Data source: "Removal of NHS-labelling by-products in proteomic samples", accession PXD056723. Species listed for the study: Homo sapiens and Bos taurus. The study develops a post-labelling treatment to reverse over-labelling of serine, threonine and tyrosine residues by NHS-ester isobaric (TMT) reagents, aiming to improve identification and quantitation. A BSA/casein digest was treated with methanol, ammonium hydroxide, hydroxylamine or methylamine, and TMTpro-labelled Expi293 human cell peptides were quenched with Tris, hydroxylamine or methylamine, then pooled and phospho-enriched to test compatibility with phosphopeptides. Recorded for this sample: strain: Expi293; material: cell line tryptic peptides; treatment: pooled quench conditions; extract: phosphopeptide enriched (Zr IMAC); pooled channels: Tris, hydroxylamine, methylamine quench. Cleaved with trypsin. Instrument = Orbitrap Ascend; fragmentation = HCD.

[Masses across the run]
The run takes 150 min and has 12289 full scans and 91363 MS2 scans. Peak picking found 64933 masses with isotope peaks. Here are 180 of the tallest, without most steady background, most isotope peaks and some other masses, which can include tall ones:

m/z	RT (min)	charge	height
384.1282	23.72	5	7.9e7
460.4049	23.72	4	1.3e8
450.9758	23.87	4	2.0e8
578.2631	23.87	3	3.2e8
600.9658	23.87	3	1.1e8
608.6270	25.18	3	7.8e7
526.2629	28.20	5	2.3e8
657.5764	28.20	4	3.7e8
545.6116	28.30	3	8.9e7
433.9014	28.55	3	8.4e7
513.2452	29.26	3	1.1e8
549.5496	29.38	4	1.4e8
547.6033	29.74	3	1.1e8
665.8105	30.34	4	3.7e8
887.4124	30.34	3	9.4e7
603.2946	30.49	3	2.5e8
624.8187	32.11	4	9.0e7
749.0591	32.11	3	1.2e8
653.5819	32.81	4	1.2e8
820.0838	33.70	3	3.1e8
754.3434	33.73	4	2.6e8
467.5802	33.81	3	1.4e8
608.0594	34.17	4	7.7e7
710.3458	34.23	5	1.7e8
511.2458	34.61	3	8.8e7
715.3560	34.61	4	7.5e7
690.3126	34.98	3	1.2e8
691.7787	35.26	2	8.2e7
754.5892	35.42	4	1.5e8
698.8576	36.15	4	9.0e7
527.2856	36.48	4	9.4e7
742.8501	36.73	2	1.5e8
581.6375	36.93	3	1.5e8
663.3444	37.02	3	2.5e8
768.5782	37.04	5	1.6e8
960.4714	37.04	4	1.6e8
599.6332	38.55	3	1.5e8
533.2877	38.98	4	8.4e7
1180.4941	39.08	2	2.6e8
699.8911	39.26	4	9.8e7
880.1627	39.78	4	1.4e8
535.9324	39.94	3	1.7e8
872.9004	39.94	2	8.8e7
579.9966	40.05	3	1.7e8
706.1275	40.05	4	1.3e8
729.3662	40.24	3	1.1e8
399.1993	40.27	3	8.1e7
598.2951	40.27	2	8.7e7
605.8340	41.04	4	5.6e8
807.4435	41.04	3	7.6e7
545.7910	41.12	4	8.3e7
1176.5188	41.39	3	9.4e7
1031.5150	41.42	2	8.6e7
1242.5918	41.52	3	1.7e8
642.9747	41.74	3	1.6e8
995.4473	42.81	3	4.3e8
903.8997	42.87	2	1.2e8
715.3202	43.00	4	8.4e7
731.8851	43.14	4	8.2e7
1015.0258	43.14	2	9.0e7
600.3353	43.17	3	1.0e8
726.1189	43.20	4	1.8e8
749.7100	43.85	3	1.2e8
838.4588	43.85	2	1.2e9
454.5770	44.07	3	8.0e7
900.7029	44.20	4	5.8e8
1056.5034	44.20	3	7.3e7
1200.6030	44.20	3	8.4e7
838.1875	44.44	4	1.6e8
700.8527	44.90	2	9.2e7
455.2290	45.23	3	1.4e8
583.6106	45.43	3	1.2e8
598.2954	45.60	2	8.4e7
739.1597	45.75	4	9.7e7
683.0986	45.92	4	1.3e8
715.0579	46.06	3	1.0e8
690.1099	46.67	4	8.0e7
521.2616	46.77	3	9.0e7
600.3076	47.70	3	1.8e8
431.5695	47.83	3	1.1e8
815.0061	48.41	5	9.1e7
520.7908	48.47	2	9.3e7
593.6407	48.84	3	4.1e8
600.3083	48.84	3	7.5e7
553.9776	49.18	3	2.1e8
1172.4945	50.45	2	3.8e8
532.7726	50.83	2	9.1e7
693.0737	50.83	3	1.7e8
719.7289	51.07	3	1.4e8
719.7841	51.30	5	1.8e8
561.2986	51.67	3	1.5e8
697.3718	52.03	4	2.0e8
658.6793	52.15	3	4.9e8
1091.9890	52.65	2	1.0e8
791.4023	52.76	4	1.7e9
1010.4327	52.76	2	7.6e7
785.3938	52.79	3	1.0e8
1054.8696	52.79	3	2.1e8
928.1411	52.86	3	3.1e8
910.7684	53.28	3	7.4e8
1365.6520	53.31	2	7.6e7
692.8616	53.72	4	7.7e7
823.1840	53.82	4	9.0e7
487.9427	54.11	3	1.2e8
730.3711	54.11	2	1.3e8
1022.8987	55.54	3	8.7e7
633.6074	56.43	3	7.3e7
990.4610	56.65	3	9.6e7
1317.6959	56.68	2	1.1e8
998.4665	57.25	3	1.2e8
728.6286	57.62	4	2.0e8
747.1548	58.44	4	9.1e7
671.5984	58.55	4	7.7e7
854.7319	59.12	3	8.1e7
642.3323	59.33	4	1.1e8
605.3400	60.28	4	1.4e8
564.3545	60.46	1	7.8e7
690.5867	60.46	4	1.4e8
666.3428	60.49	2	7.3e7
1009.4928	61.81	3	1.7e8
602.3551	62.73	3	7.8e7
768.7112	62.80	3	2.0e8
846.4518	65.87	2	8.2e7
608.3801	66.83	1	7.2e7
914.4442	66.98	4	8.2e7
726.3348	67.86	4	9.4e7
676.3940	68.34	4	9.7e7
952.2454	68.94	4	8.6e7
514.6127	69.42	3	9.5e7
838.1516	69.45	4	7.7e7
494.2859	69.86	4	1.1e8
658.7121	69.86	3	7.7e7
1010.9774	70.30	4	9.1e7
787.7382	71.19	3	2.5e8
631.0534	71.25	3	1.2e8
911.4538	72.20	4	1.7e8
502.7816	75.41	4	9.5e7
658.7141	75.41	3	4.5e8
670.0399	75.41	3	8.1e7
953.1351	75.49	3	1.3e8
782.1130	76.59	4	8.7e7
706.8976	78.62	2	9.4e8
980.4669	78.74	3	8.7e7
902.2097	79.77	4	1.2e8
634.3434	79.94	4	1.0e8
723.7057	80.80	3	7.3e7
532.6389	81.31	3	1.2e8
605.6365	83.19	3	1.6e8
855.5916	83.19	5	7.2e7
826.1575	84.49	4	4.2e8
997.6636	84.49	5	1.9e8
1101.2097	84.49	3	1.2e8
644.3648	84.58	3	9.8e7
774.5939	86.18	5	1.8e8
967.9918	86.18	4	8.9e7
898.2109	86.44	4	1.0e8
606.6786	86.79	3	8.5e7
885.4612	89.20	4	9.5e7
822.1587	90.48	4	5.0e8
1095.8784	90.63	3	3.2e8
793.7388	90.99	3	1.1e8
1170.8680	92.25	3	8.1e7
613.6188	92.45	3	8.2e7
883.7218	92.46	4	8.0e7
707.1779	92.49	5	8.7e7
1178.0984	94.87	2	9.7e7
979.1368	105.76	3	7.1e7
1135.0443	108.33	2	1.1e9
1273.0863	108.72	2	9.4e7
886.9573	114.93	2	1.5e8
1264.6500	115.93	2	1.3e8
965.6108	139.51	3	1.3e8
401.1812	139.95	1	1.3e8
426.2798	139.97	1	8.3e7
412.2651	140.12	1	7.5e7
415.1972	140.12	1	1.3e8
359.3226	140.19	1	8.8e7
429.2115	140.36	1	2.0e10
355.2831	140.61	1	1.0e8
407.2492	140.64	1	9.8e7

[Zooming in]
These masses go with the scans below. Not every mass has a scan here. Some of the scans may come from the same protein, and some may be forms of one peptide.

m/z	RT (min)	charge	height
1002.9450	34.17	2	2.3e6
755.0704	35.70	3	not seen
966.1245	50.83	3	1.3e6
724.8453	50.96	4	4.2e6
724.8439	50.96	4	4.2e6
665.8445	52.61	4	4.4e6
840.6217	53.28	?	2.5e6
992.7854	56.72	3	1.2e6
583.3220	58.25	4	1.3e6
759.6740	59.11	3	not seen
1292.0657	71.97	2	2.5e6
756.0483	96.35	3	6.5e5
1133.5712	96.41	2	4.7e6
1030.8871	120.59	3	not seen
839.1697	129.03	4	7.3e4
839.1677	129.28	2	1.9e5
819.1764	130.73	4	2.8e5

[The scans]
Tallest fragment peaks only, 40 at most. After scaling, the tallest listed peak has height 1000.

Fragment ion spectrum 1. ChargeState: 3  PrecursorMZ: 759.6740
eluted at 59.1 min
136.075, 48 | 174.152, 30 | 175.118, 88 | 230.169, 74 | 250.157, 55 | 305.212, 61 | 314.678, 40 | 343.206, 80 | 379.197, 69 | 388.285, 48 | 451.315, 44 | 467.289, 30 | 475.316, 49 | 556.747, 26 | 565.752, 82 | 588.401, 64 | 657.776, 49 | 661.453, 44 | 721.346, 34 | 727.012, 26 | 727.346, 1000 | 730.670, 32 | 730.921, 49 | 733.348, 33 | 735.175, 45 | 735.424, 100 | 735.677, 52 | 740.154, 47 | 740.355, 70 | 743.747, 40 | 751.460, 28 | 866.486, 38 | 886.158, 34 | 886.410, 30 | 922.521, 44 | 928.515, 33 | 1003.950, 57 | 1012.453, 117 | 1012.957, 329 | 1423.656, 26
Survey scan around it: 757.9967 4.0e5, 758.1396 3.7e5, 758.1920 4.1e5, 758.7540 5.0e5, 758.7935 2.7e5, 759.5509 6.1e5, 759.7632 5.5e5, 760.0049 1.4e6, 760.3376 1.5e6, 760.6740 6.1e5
Match: [TMTpro]-SSC[Carbamidomethyl]EDPGC[Carbamidomethyl]PPEEERAPR
Conf.: 0.90
Source protein: Tyrosine-protein kinase (HCK, F1MWN2, Bos taurus)
Fragment ions: 175.118 y1+ | 343.206 y3+ | 379.197 y6++ | 305.212 tag ion | 250.157 y4++ | 314.678 y5++

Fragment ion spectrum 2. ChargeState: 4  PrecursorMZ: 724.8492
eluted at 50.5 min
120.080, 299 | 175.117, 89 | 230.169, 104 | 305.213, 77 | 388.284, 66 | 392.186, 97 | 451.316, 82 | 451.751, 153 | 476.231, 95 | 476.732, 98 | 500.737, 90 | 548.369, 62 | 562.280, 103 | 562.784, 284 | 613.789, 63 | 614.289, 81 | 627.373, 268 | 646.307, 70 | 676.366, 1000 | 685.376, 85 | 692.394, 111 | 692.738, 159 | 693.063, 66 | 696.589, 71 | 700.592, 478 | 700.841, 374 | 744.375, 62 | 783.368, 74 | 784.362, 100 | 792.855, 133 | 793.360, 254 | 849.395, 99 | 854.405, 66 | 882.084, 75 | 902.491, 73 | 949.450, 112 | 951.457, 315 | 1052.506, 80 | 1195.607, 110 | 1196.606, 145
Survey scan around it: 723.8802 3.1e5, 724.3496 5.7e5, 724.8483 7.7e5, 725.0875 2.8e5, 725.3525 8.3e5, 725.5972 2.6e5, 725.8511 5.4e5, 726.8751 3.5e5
Match: [TMTpro]-TSSPRS[Phospho]PPSSSEIFTPAHEENVR
Conf.: 0.50
Not ruled out: [TMTpro]-TSS[Phospho]PRSPPSSSEIFTPAHEENVR [0.20]; [TMTpro]-TS[Phospho]SPRSPPSSSEIFTPAHEENVR [0.15]; [TMTpro]-T[Phospho]SSPRSPPSSSEIFTPAHEENVR [0.05]
Same sequence; the site is what is uncertain.
Source protein: Mapk-regulated corepressor-interacting protein 1 (MCRIP1, C9JLW8)
Fragment ions under the best match: 951.457 y8+ | 120.080 imm. F | 793.360 b12++ isotope | 451.751 b6-H3PO4++ | 792.855 b12++ | 849.395 b13++ | 476.732 y8++ isotope | 392.186 y6++ | 476.231 y8++ | 500.737 b6++ | 175.117 y1+ | 1052.506 y9+ | 305.213 tag ion | 783.368 y6+ | 902.491 b6-H3PO4+ | 646.307 y5+ | 854.405 y7+

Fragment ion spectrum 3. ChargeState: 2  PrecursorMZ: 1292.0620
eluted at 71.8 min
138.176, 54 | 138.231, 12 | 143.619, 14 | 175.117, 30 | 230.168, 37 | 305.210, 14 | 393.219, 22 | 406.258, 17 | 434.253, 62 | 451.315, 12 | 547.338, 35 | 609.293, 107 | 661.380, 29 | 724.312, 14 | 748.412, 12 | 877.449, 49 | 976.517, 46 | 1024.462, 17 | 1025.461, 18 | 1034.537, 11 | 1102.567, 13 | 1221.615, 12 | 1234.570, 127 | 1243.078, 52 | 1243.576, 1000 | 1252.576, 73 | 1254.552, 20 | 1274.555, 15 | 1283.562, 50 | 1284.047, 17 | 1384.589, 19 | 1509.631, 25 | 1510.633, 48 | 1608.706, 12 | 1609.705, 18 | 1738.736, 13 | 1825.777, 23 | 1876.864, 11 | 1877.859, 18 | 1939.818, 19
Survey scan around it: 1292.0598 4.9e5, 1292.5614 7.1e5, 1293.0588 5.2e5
Match: [TMTpro]-ELNSEVGS[Phospho]ETESNVDSEFAR
Conf.: 0.98
Source protein: Dystrobrevin alpha (DTNA, Q9Y4J8)
Fragment ions: 609.293 y5+ | 434.253 b1+ | 1243.078 parent-H3PO4++ | 1283.562 parent-NH3++ | 877.449 b5+ | 976.517 b6+ | 547.338 b2+ | 175.117 y1+ | 661.380 b3+ | 1509.631 y14-H3PO4+ | 393.219 y3+ | 1254.552 y11+ | 1877.859 b15-H3PO4+ isotope | 1609.705 y15-H3PO4+ isotope | 1025.461 y9+ isotope | 1024.462 y9+ | 406.258 a1+ | 724.312 y6+ | 305.210 tag ion | 1102.567 b8-H3PO4+ | 1608.706 y15-H3PO4+ | 748.412 b4+ | 1876.864 b15-H3PO4+

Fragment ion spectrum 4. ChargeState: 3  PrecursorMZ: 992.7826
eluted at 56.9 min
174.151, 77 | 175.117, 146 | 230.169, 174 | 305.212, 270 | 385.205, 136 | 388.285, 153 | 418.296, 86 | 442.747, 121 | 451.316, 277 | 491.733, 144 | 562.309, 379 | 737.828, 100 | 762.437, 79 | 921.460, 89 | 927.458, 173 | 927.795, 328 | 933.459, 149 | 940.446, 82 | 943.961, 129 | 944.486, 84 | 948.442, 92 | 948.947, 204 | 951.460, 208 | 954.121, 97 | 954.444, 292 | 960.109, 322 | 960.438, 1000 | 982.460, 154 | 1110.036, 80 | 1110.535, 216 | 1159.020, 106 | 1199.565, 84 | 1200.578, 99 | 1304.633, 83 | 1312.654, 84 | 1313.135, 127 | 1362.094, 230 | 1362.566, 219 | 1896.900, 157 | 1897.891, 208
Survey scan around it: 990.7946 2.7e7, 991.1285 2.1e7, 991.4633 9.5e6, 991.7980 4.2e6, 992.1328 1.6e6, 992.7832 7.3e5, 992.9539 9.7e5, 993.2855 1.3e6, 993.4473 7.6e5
Match: [TMTpro]-TSS[Phospho]PRS[Phospho]PPSSSEIFTPAHEENVR
Conf.: 0.85
Source protein: Mapk-regulated corepressor-interacting protein 1 (MCRIP1, C9JLW8)
Fragment ions: 960.438 parent-H3PO4+++ isotope | 562.309 b3-H3PO4+ | 960.109 parent-H3PO4+++ | 305.212 tag ion | 1897.891 y17+ isotope | 951.460 y8+ | 948.947 y17++ | 1896.900 y17+ | 982.460 b6-H3PO4+ | 933.459 y8-H2O+ | 175.117 y1+ | 491.733 b6-H3PO4++ | 1159.020 y20++ | 1200.578 y10+ isotope | 1199.565 y10+ | 1312.654 y11+ | 940.446 y17-NH3++ | 1110.036 y20-H3PO4++

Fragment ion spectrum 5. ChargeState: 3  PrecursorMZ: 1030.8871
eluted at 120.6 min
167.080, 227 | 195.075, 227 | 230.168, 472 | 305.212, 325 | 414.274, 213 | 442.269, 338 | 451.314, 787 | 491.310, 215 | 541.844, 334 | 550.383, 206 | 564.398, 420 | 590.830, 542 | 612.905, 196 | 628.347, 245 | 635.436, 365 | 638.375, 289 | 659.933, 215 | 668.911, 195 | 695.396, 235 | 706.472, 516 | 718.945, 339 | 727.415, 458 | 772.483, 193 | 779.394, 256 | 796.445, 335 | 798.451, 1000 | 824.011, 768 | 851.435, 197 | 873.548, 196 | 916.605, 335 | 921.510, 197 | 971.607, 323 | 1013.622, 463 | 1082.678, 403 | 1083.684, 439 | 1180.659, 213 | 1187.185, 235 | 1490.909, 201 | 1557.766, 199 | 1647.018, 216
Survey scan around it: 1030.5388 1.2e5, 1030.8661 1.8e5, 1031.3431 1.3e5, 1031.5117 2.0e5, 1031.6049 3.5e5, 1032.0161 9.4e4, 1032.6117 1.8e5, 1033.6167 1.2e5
Match: [TMTpro]-HWVAPGGPYSAETPGVPS[Phospho]PIAALK[TMTpro]
Conf.: 0.90
Source protein: Interferon regulatory factor 2-binding protein 1 (IRF2BP1, Q8IU81)
Fragment ions: 798.451 b4+ | 451.314 y1+ | 590.830 y8++ | 706.472 y4+ | 727.415 b3+ | 1083.684 y8-H3PO4+ isotope | 564.398 y2+ | 1082.678 y8-H3PO4+ | 635.436 y3+ | 442.269 b1+ | 916.605 y6+ | 541.844 y8-H3PO4++ | 305.212 tag ion | 628.347 b2+ | 414.274 a1+ | 1180.659 y8+

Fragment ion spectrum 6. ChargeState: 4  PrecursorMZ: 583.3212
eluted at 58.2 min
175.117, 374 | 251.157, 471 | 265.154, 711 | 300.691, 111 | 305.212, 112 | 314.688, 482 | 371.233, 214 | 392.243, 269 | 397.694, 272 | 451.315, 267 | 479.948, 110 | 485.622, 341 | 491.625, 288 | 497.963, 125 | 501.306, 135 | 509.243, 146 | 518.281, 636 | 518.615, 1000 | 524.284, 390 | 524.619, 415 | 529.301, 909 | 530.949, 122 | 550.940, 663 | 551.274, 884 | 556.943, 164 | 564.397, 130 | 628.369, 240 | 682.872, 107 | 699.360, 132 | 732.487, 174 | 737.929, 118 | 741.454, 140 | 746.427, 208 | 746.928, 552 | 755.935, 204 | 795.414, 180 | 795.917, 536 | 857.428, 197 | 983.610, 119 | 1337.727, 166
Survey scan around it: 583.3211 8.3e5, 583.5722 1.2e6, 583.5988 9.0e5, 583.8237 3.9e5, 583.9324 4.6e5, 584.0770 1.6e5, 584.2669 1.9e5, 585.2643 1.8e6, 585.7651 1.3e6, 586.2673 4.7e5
Match: [TMTpro]-SHVLPEGRS[Phospho]PGPPALK[TMTpro]
Conf.: 0.99
Source protein: Interferon regulatory factor 2-binding protein 1 (IRF2BP1, Q8IU81)
Fragment ions: 529.301 b2+ | 265.154 b2++ | 314.688 b3++ | 392.243 b1+ | 451.315 y1+ | 628.369 b3+ | 371.233 b4++ | 746.427 y12-H3PO4++ | 795.414 y12++ | 732.487 y4+ | 741.454 b4+ | 501.306 a2+ | 564.397 y2+ | 983.610 y7+ | 305.212 tag ion

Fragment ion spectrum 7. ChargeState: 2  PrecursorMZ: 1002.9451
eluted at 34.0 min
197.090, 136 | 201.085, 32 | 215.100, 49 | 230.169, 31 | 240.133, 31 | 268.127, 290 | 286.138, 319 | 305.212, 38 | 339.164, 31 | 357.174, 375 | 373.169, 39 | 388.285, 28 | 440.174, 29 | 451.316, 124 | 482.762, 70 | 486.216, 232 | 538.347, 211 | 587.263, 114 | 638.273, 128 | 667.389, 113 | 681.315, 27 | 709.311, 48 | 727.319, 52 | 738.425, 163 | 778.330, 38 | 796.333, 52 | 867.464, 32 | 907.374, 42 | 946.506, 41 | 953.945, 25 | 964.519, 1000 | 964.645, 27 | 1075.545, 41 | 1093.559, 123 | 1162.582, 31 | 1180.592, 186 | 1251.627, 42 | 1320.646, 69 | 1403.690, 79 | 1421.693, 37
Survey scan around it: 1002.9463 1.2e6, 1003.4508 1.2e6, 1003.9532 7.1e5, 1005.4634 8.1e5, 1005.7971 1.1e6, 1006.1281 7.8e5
Match: [Acetyl]-ATAAETS[Phospho]ASEPEAESK[TMTpro]
Conf.: 0.98
Source protein: Spliceosome associated factor 3, U4/U6 recycling protein (SART3, Q15020)
Fragment ions: 964.519 y6+ | 357.174 b4+ | 286.138 b3+ | 268.127 b3-H2O+ | 486.216 b5+ | 538.347 y2+ | 1180.592 y8+ | 738.425 y4+ | 197.090 b2-H2O+ | 451.316 y1+ | 1093.559 y7+ | 587.263 b6+ | 667.389 y3+ | 1320.646 y10-H3PO4+ | 727.319 b8-H3PO4+ | 215.100 b2+ | 1251.627 y9+ | 1075.545 y7-H2O+ | 946.506 y6-H2O+ | 373.169 internal-TAAE | 305.212 tag ion | 1421.693 y11-H3PO4+ | 867.464 y5+ | 201.085 internal-AE | 339.164 b4-H2O+ | 1162.582 y8-H2O+

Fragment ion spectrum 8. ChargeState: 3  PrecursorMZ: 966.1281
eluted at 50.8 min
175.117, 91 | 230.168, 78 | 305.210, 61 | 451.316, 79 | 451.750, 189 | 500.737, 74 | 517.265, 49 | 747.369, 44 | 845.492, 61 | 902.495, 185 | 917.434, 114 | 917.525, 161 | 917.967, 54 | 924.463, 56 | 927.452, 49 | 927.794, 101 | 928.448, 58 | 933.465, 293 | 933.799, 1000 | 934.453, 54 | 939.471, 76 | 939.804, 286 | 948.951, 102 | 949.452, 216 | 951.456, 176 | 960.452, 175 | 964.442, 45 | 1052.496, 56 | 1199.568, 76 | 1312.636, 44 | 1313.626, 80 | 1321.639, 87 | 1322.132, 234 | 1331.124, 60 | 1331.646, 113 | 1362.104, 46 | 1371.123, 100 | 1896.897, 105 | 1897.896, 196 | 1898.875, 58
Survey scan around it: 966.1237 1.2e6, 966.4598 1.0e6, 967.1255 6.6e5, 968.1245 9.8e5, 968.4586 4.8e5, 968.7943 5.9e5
Compared with scan 4, the neutral mass is about 79.96 Da lighter. The peaks in common include scan 4's y1+, y8+, y10+, y17+ and y17++.
Match: [TMTpro]-TSSPRS[Phospho]PPSSSEIFTPAHEENVR
Conf.: 0.80
Not ruled out: [TMTpro]-TSS[Phospho]PRSPPSSSEIFTPAHEENVR [0.05]
Same sequence; the site is what is uncertain.
Source protein: Mapk-regulated corepressor-interacting protein 1 (MCRIP1, C9JLW8)
Fragment ions under the best match: 933.465 parent-H3PO4+++ | 949.452 y17++ isotope | 1897.896 y17+ isotope | 451.750 b6-H3PO4++ | 902.495 b6-H3PO4+ | 951.456 y8+ | 960.452 parent-NH3+++ | 1896.897 y17+ | 948.951 y17++ | 175.117 y1+ | 1199.568 y10+ | 500.737 b6++ | 305.210 tag ion | 924.463 b15-H3PO4++ | 1052.496 y9+ | 517.265 y4+ | 964.442 b15-H2O++ | 1312.636 b22-H3PO4++

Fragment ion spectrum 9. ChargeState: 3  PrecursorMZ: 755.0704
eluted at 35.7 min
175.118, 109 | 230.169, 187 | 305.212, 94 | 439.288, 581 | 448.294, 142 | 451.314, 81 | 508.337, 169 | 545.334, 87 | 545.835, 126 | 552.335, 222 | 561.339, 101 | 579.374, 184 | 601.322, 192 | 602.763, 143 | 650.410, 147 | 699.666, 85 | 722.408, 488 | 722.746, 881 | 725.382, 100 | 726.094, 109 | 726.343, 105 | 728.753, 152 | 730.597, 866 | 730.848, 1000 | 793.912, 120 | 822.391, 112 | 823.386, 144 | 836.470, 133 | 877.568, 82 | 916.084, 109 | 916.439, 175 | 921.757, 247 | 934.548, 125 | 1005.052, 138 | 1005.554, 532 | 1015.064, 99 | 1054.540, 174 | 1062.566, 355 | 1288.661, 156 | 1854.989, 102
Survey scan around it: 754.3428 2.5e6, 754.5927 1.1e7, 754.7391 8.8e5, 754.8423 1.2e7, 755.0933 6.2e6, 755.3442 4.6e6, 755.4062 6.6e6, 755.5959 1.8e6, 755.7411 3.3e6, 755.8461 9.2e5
Match: [TMTpro]-K[TMTpro]AS[Phospho]PEPEGEAAGK[TMTpro]
Conf.: 0.99
Source protein: Interferon regulatory factor 2-binding protein 1 (IRF2BP1, Q8IU81)
Fragment ions: 722.746 parent-H3PO4+++ isotope | 439.288 b3-H3PO4++ | 722.408 parent-H3PO4+++ | 1062.566 y8+ | 552.335 b5-H3PO4++ | 601.322 b5++ | 579.374 y3+ | 508.337 y2+ | 1288.661 y10+ | 650.410 y4+ | 836.470 y6+ | 305.212 tag ion | 877.568 b3-H3PO4+ | 451.314 y1+

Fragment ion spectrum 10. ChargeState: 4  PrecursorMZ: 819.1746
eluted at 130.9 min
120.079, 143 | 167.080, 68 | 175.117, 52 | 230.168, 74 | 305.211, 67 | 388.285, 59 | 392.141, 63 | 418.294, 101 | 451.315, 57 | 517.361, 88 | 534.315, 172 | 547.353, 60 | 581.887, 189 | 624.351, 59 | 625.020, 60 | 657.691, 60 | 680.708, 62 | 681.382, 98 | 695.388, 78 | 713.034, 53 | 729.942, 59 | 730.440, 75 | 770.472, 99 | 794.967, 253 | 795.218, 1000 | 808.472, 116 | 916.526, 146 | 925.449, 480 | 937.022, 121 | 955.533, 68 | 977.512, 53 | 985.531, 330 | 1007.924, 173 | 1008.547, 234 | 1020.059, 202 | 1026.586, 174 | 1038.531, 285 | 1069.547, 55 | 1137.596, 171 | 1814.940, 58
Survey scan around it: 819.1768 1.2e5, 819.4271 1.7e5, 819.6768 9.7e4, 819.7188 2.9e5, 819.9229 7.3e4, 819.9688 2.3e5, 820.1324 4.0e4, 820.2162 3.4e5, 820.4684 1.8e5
Match: [TMTpro]-TQFEDLVPS[Phospho]PTSEK[TMTpro]AFLAQIHAR
Conf.: 0.98
Source protein: Dystrobrevin alpha (DTNA, Q9Y4J8)
Fragment ions: 925.449 b5+ | 1038.531 b6+ | 1020.059 y16-H3PO4++ | 534.315 b2+ | 1137.596 b7+ | 120.079 imm. F | 937.022 y14++ | 808.472 y7+ | 681.382 b3+ | 695.388 y6+ | 730.440 y10++ isotope | 955.533 y8+ | 305.211 tag ion | 392.141 internal-FED | 625.020 y14+++ | 729.942 y10++ | 624.351 y5+ | 713.034 y16+++ | 175.117 y1+

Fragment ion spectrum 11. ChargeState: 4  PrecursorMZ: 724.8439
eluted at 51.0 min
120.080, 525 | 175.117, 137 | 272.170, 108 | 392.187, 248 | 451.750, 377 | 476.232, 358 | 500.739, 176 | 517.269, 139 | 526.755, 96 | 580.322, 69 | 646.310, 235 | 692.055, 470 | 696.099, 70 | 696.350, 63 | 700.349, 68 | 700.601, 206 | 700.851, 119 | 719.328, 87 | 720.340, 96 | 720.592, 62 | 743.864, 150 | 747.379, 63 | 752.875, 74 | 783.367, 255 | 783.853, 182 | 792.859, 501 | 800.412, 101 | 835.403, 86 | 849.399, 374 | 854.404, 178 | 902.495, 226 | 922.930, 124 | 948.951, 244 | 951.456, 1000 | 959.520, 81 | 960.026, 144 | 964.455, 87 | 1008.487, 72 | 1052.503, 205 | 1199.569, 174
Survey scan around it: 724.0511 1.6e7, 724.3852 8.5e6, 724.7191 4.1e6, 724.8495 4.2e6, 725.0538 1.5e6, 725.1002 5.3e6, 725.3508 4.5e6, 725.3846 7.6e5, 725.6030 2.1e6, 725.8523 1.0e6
Relative to scan 4, this peptide measures about 79.98 Da lighter. Shared peaks include that scan's y1+, y8+, y10+ and y17++.
Match: [TMTpro]-TSSPRS[Phospho]PPSSSEIFTPAHEENVR
Conf.: 0.95
Source protein: Mapk-regulated corepressor-interacting protein 1 (MCRIP1, C9JLW8)
Fragment ions: 951.456 y8+ | 120.080 imm. F | 792.859 b12++ | 451.750 b6-H3PO4++ | 849.399 b13++ | 476.232 y8++ | 783.367 y6+ | 392.187 y6++ | 948.951 y17++ | 646.310 y5+ | 902.495 b6-H3PO4+ | 700.601 parent-H3PO4++++ isotope | 1052.503 y9+ | 783.853 b12-H2O++ | 854.404 y7+ | 500.739 b6++ | 1199.569 y10+ | 743.864 b12-H3PO4++ | 517.269 y4+ | 175.117 y1+ | 922.930 b14++ | 700.851 parent-H3PO4++++ 2nd isotope | 800.412 b13-H3PO4++ | 720.340 parent-H2O++++ | 526.755 y9++ | 719.328 b11-H2O++ | 964.455 b15-H2O++ | 580.322 b3+ | 700.349 parent-H3PO4++++ | 720.592 parent-NH3++++

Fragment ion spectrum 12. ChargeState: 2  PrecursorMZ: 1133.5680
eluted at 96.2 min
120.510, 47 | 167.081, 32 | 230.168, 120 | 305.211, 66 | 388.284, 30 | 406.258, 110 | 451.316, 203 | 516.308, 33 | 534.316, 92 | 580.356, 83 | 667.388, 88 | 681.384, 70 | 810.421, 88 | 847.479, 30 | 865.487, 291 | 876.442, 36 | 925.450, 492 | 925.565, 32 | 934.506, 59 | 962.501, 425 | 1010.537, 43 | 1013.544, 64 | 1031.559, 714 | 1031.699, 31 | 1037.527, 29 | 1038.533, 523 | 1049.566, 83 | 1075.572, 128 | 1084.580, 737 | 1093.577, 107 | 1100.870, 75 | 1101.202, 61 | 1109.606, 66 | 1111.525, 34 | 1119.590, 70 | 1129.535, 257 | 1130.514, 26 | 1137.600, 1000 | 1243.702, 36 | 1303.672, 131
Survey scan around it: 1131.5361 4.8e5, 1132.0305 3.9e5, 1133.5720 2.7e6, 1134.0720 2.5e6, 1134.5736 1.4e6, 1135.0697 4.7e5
Against scan 10, this peptide measures about 1007.55 Da lighter. The peaks in common include that scan's b2+, b3+, b5+, b6+ and b7+.
Match: [TMTpro]-TQFEDLVPS[Phospho]PTSEK[TMTpro]
Conf.: 0.99
Source protein: Dystrobrevin alpha (DTNA, Q9Y4J8)
Fragment ions: 1137.600 b7+ | 1084.580 parent-H3PO4++ | 1031.559 y7-H3PO4+ | 1038.533 b6+ | 925.450 b5+ | 865.487 y5+ | 1129.535 y7+ | 451.316 y1+ | 1303.672 b9-H3PO4+ | 406.258 b1+ | 534.316 b2+ | 810.421 b4+ | 667.388 y3+ | 580.356 y2+ | 681.384 b3+ | 1119.590 b7-H2O+ | 305.211 tag ion | 1109.606 a7+ | 934.506 y6-H3PO4+ | 1010.537 a6+ | 1243.702 y9-H3PO4+ | 1111.525 y7-H2O+ | 516.308 b2-H2O+ | 847.479 y5-H2O+

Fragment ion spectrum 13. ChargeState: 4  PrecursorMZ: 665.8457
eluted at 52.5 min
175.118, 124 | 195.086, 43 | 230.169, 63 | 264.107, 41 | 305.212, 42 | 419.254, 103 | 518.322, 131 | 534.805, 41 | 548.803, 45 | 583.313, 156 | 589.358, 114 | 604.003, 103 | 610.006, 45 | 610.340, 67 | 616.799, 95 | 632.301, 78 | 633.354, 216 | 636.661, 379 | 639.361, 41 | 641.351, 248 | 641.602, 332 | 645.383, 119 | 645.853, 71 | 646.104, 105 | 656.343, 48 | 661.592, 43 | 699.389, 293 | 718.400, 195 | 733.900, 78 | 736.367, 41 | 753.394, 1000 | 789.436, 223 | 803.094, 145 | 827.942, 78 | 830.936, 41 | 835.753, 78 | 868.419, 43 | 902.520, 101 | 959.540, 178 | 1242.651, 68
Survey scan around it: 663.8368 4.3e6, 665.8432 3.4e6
Match: [TMTpro]-NVAEALGHS[Phospho]PK[TMTpro]DPGGGGGPVR
Conf.: 0.99
Source protein: Interferon regulatory factor 2-binding protein 1 (IRF2BP1, Q8IU81)
Fragment ions: 753.394 y9+ | 636.661 b12+++ | 641.602 parent-H3PO4++++ isotope | 699.389 y12++ | 641.351 parent-H3PO4++++ | 789.436 b5+ | 718.400 b4+ | 959.540 b7+ | 583.313 b9-H3PO4++ | 518.322 b2+ | 175.118 y1+ | 645.383 internal-PK[TMTpro]D | 589.358 b3+ | 419.254 b1+ | 902.520 b6+ | 632.301 b9++ | 733.900 y13-H3PO4++ | 656.343 y8+ | 548.803 b8++ | 661.592 parent-NH3++++ | 868.419 y10+ | 195.086 internal-GH | 305.212 tag ion | 830.936 y15-H3PO4++ | 736.367 y9-NH3+

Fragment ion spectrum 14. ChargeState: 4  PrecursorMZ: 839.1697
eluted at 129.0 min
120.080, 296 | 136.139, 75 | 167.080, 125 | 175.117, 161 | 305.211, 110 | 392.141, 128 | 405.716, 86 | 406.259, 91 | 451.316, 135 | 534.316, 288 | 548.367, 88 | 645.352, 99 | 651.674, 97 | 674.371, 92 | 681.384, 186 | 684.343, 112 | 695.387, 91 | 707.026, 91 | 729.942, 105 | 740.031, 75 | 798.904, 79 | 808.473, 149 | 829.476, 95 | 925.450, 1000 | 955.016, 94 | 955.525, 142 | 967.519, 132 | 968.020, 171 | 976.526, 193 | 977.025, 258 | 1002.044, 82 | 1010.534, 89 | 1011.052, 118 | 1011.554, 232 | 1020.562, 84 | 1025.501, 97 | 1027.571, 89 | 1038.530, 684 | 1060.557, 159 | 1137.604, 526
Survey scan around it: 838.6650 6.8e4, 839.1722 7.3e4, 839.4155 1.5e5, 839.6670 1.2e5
Relative to scan 10, the neutral mass is about 79.98 Da heavier. Recurring here: scan 10's b3+, b5+, b6+, b7+, y1+, y6+, y7+ and y10++. Moved by the same mass, divided by the ion's charge: that scan's y14+++ to 651.674.
Match: [TMTpro]-TQFEDLVPS[Phospho]PTS[Phospho]EK[TMTpro]AFLAQIHAR
Conf.: 0.65
Not ruled out: [TMTpro]-TQFEDLVPS[Phospho]PT[Phospho]SEK[TMTpro]AFLAQIHAR [0.25]; [TMTpro]-TQFEDLVPSPT[Phospho]S[Phospho]EK[TMTpro]AFLAQIHAR [0.10]
Same sequence; the site is what is uncertain.
Source protein: Dystrobrevin alpha (DTNA, Q9Y4J8)
Fragment ions under the best match: 925.450 b5+ | 1038.530 b6+ | 1137.604 b7+ | 120.080 imm. F | 534.316 b2+ | 681.384 b3+ | 175.117 y1+ | 808.473 y7+ | 392.141 internal-FED | 305.211 tag ion | 729.942 y10++ | 651.674 y14+++ | 695.387 y6+ | 406.259 b1+ | 1010.534 a6+

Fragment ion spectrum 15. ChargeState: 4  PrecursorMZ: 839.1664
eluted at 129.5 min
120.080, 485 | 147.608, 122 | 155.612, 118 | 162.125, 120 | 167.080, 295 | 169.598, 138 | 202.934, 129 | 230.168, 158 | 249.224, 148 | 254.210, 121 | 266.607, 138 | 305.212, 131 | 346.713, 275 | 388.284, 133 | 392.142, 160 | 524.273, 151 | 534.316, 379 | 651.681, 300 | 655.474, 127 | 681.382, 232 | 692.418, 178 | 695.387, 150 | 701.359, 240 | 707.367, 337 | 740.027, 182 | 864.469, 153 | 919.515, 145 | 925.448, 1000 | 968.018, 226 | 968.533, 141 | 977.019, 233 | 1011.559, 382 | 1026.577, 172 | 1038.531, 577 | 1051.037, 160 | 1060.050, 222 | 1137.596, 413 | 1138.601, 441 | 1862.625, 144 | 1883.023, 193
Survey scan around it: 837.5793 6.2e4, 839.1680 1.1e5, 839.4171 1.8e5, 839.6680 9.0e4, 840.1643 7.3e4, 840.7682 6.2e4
Compared with scan 10, the neutral mass is about 79.97 Da heavier. Shared peaks include scan 10's b2+, b3+, b5+, b6+, b7+ and y6+. Moved by the same mass, divided by the ion's charge: scan 10's y14++ to 977.019, y14+++ to 651.681.
Match: [TMTpro]-TQFEDLVPS[Phospho]PTS[Phospho]EK[TMTpro]AFLAQIHAR
Conf.: 0.65
Not ruled out: [TMTpro]-TQFEDLVPS[Phospho]PT[Phospho]SEK[TMTpro]AFLAQIHAR [0.15]; [TMTpro]-TQFEDLVPSPT[Phospho]S[Phospho]EK[TMTpro]AFLAQIHAR [0.05]
Same sequence; the site is what is uncertain.
Source protein: Dystrobrevin alpha (DTNA, Q9Y4J8)
Fragment ions under the best match: 925.448 b5+ | 1038.531 b6+ | 120.080 imm. F | 1138.601 b7+ isotope | 1137.596 b7+ | 534.316 b2+ | 651.681 y14+++ | 977.019 y14++ | 681.382 b3+ | 1060.050 y16-H3PO4++ | 1026.577 y9+ | 392.142 internal-FED | 695.387 y6+ | 305.212 tag ion

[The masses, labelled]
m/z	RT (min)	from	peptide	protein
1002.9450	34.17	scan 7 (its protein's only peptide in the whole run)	[Acetyl]-ATAAETS[Phospho]ASEPEAESK[TMTpro]	SART3 (rests on one peptide)
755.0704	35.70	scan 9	[TMTpro]-K[TMTpro]AS[Phospho]PEPEGEAAGK[TMTpro]	IRF2BP1
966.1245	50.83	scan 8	[TMTpro]-TSSPRS[Phospho]PPSSSEIFTPAHEENVR (site uncertain)	MCRIP1
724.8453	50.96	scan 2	[TMTpro]-TSSPRS[Phospho]PPSSSEIFTPAHEENVR (site uncertain)	MCRIP1
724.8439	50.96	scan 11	[TMTpro]-TSSPRS[Phospho]PPSSSEIFTPAHEENVR	MCRIP1
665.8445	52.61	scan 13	[TMTpro]-NVAEALGHS[Phospho]PK[TMTpro]DPGGGGGPVR	IRF2BP1
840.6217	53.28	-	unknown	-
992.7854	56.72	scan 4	[TMTpro]-TSS[Phospho]PRS[Phospho]PPSSSEIFTPAHEENVR	MCRIP1
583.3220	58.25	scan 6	[TMTpro]-SHVLPEGRS[Phospho]PGPPALK[TMTpro]	IRF2BP1
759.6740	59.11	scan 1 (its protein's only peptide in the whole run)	[TMTpro]-SSC[Carbamidomethyl]EDPGC[Carbamidomethyl]PPEEERAPR	HCK (rests on one peptide)
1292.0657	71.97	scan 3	[TMTpro]-ELNSEVGS[Phospho]ETESNVDSEFAR	DTNA
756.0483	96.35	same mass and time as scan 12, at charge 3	[TMTpro]-TQFEDLVPS[Phospho]PTSEK[TMTpro]	DTNA
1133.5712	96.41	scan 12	[TMTpro]-TQFEDLVPS[Phospho]PTSEK[TMTpro]	DTNA
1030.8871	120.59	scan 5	[TMTpro]-HWVAPGGPYSAETPGVPS[Phospho]PIAALK[TMTpro]	IRF2BP1
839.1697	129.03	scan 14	[TMTpro]-TQFEDLVPS[Phospho]PTS[Phospho]EK[TMTpro]AFLAQIHAR (site uncertain)	DTNA
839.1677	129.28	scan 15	[TMTpro]-TQFEDLVPS[Phospho]PTS[Phospho]EK[TMTpro]AFLAQIHAR (site uncertain)	DTNA
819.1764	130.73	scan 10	[TMTpro]-TQFEDLVPS[Phospho]PTSEK[TMTpro]AFLAQIHAR	DTNA

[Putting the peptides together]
- Scans 3, 10, 12, 14 and 15: 3 peptides of Dystrobrevin alpha (DTNA, Q9Y4J8). These scans cover residues 634-676 of its 743 residues.
- Scans 5, 6, 9 and 13: 4 peptides of Interferon regulatory factor 2-binding protein 1 (IRF2BP1, Q8IU81). These scans cover residues 58-73, 382-394 and 404-448 of its 584 residues.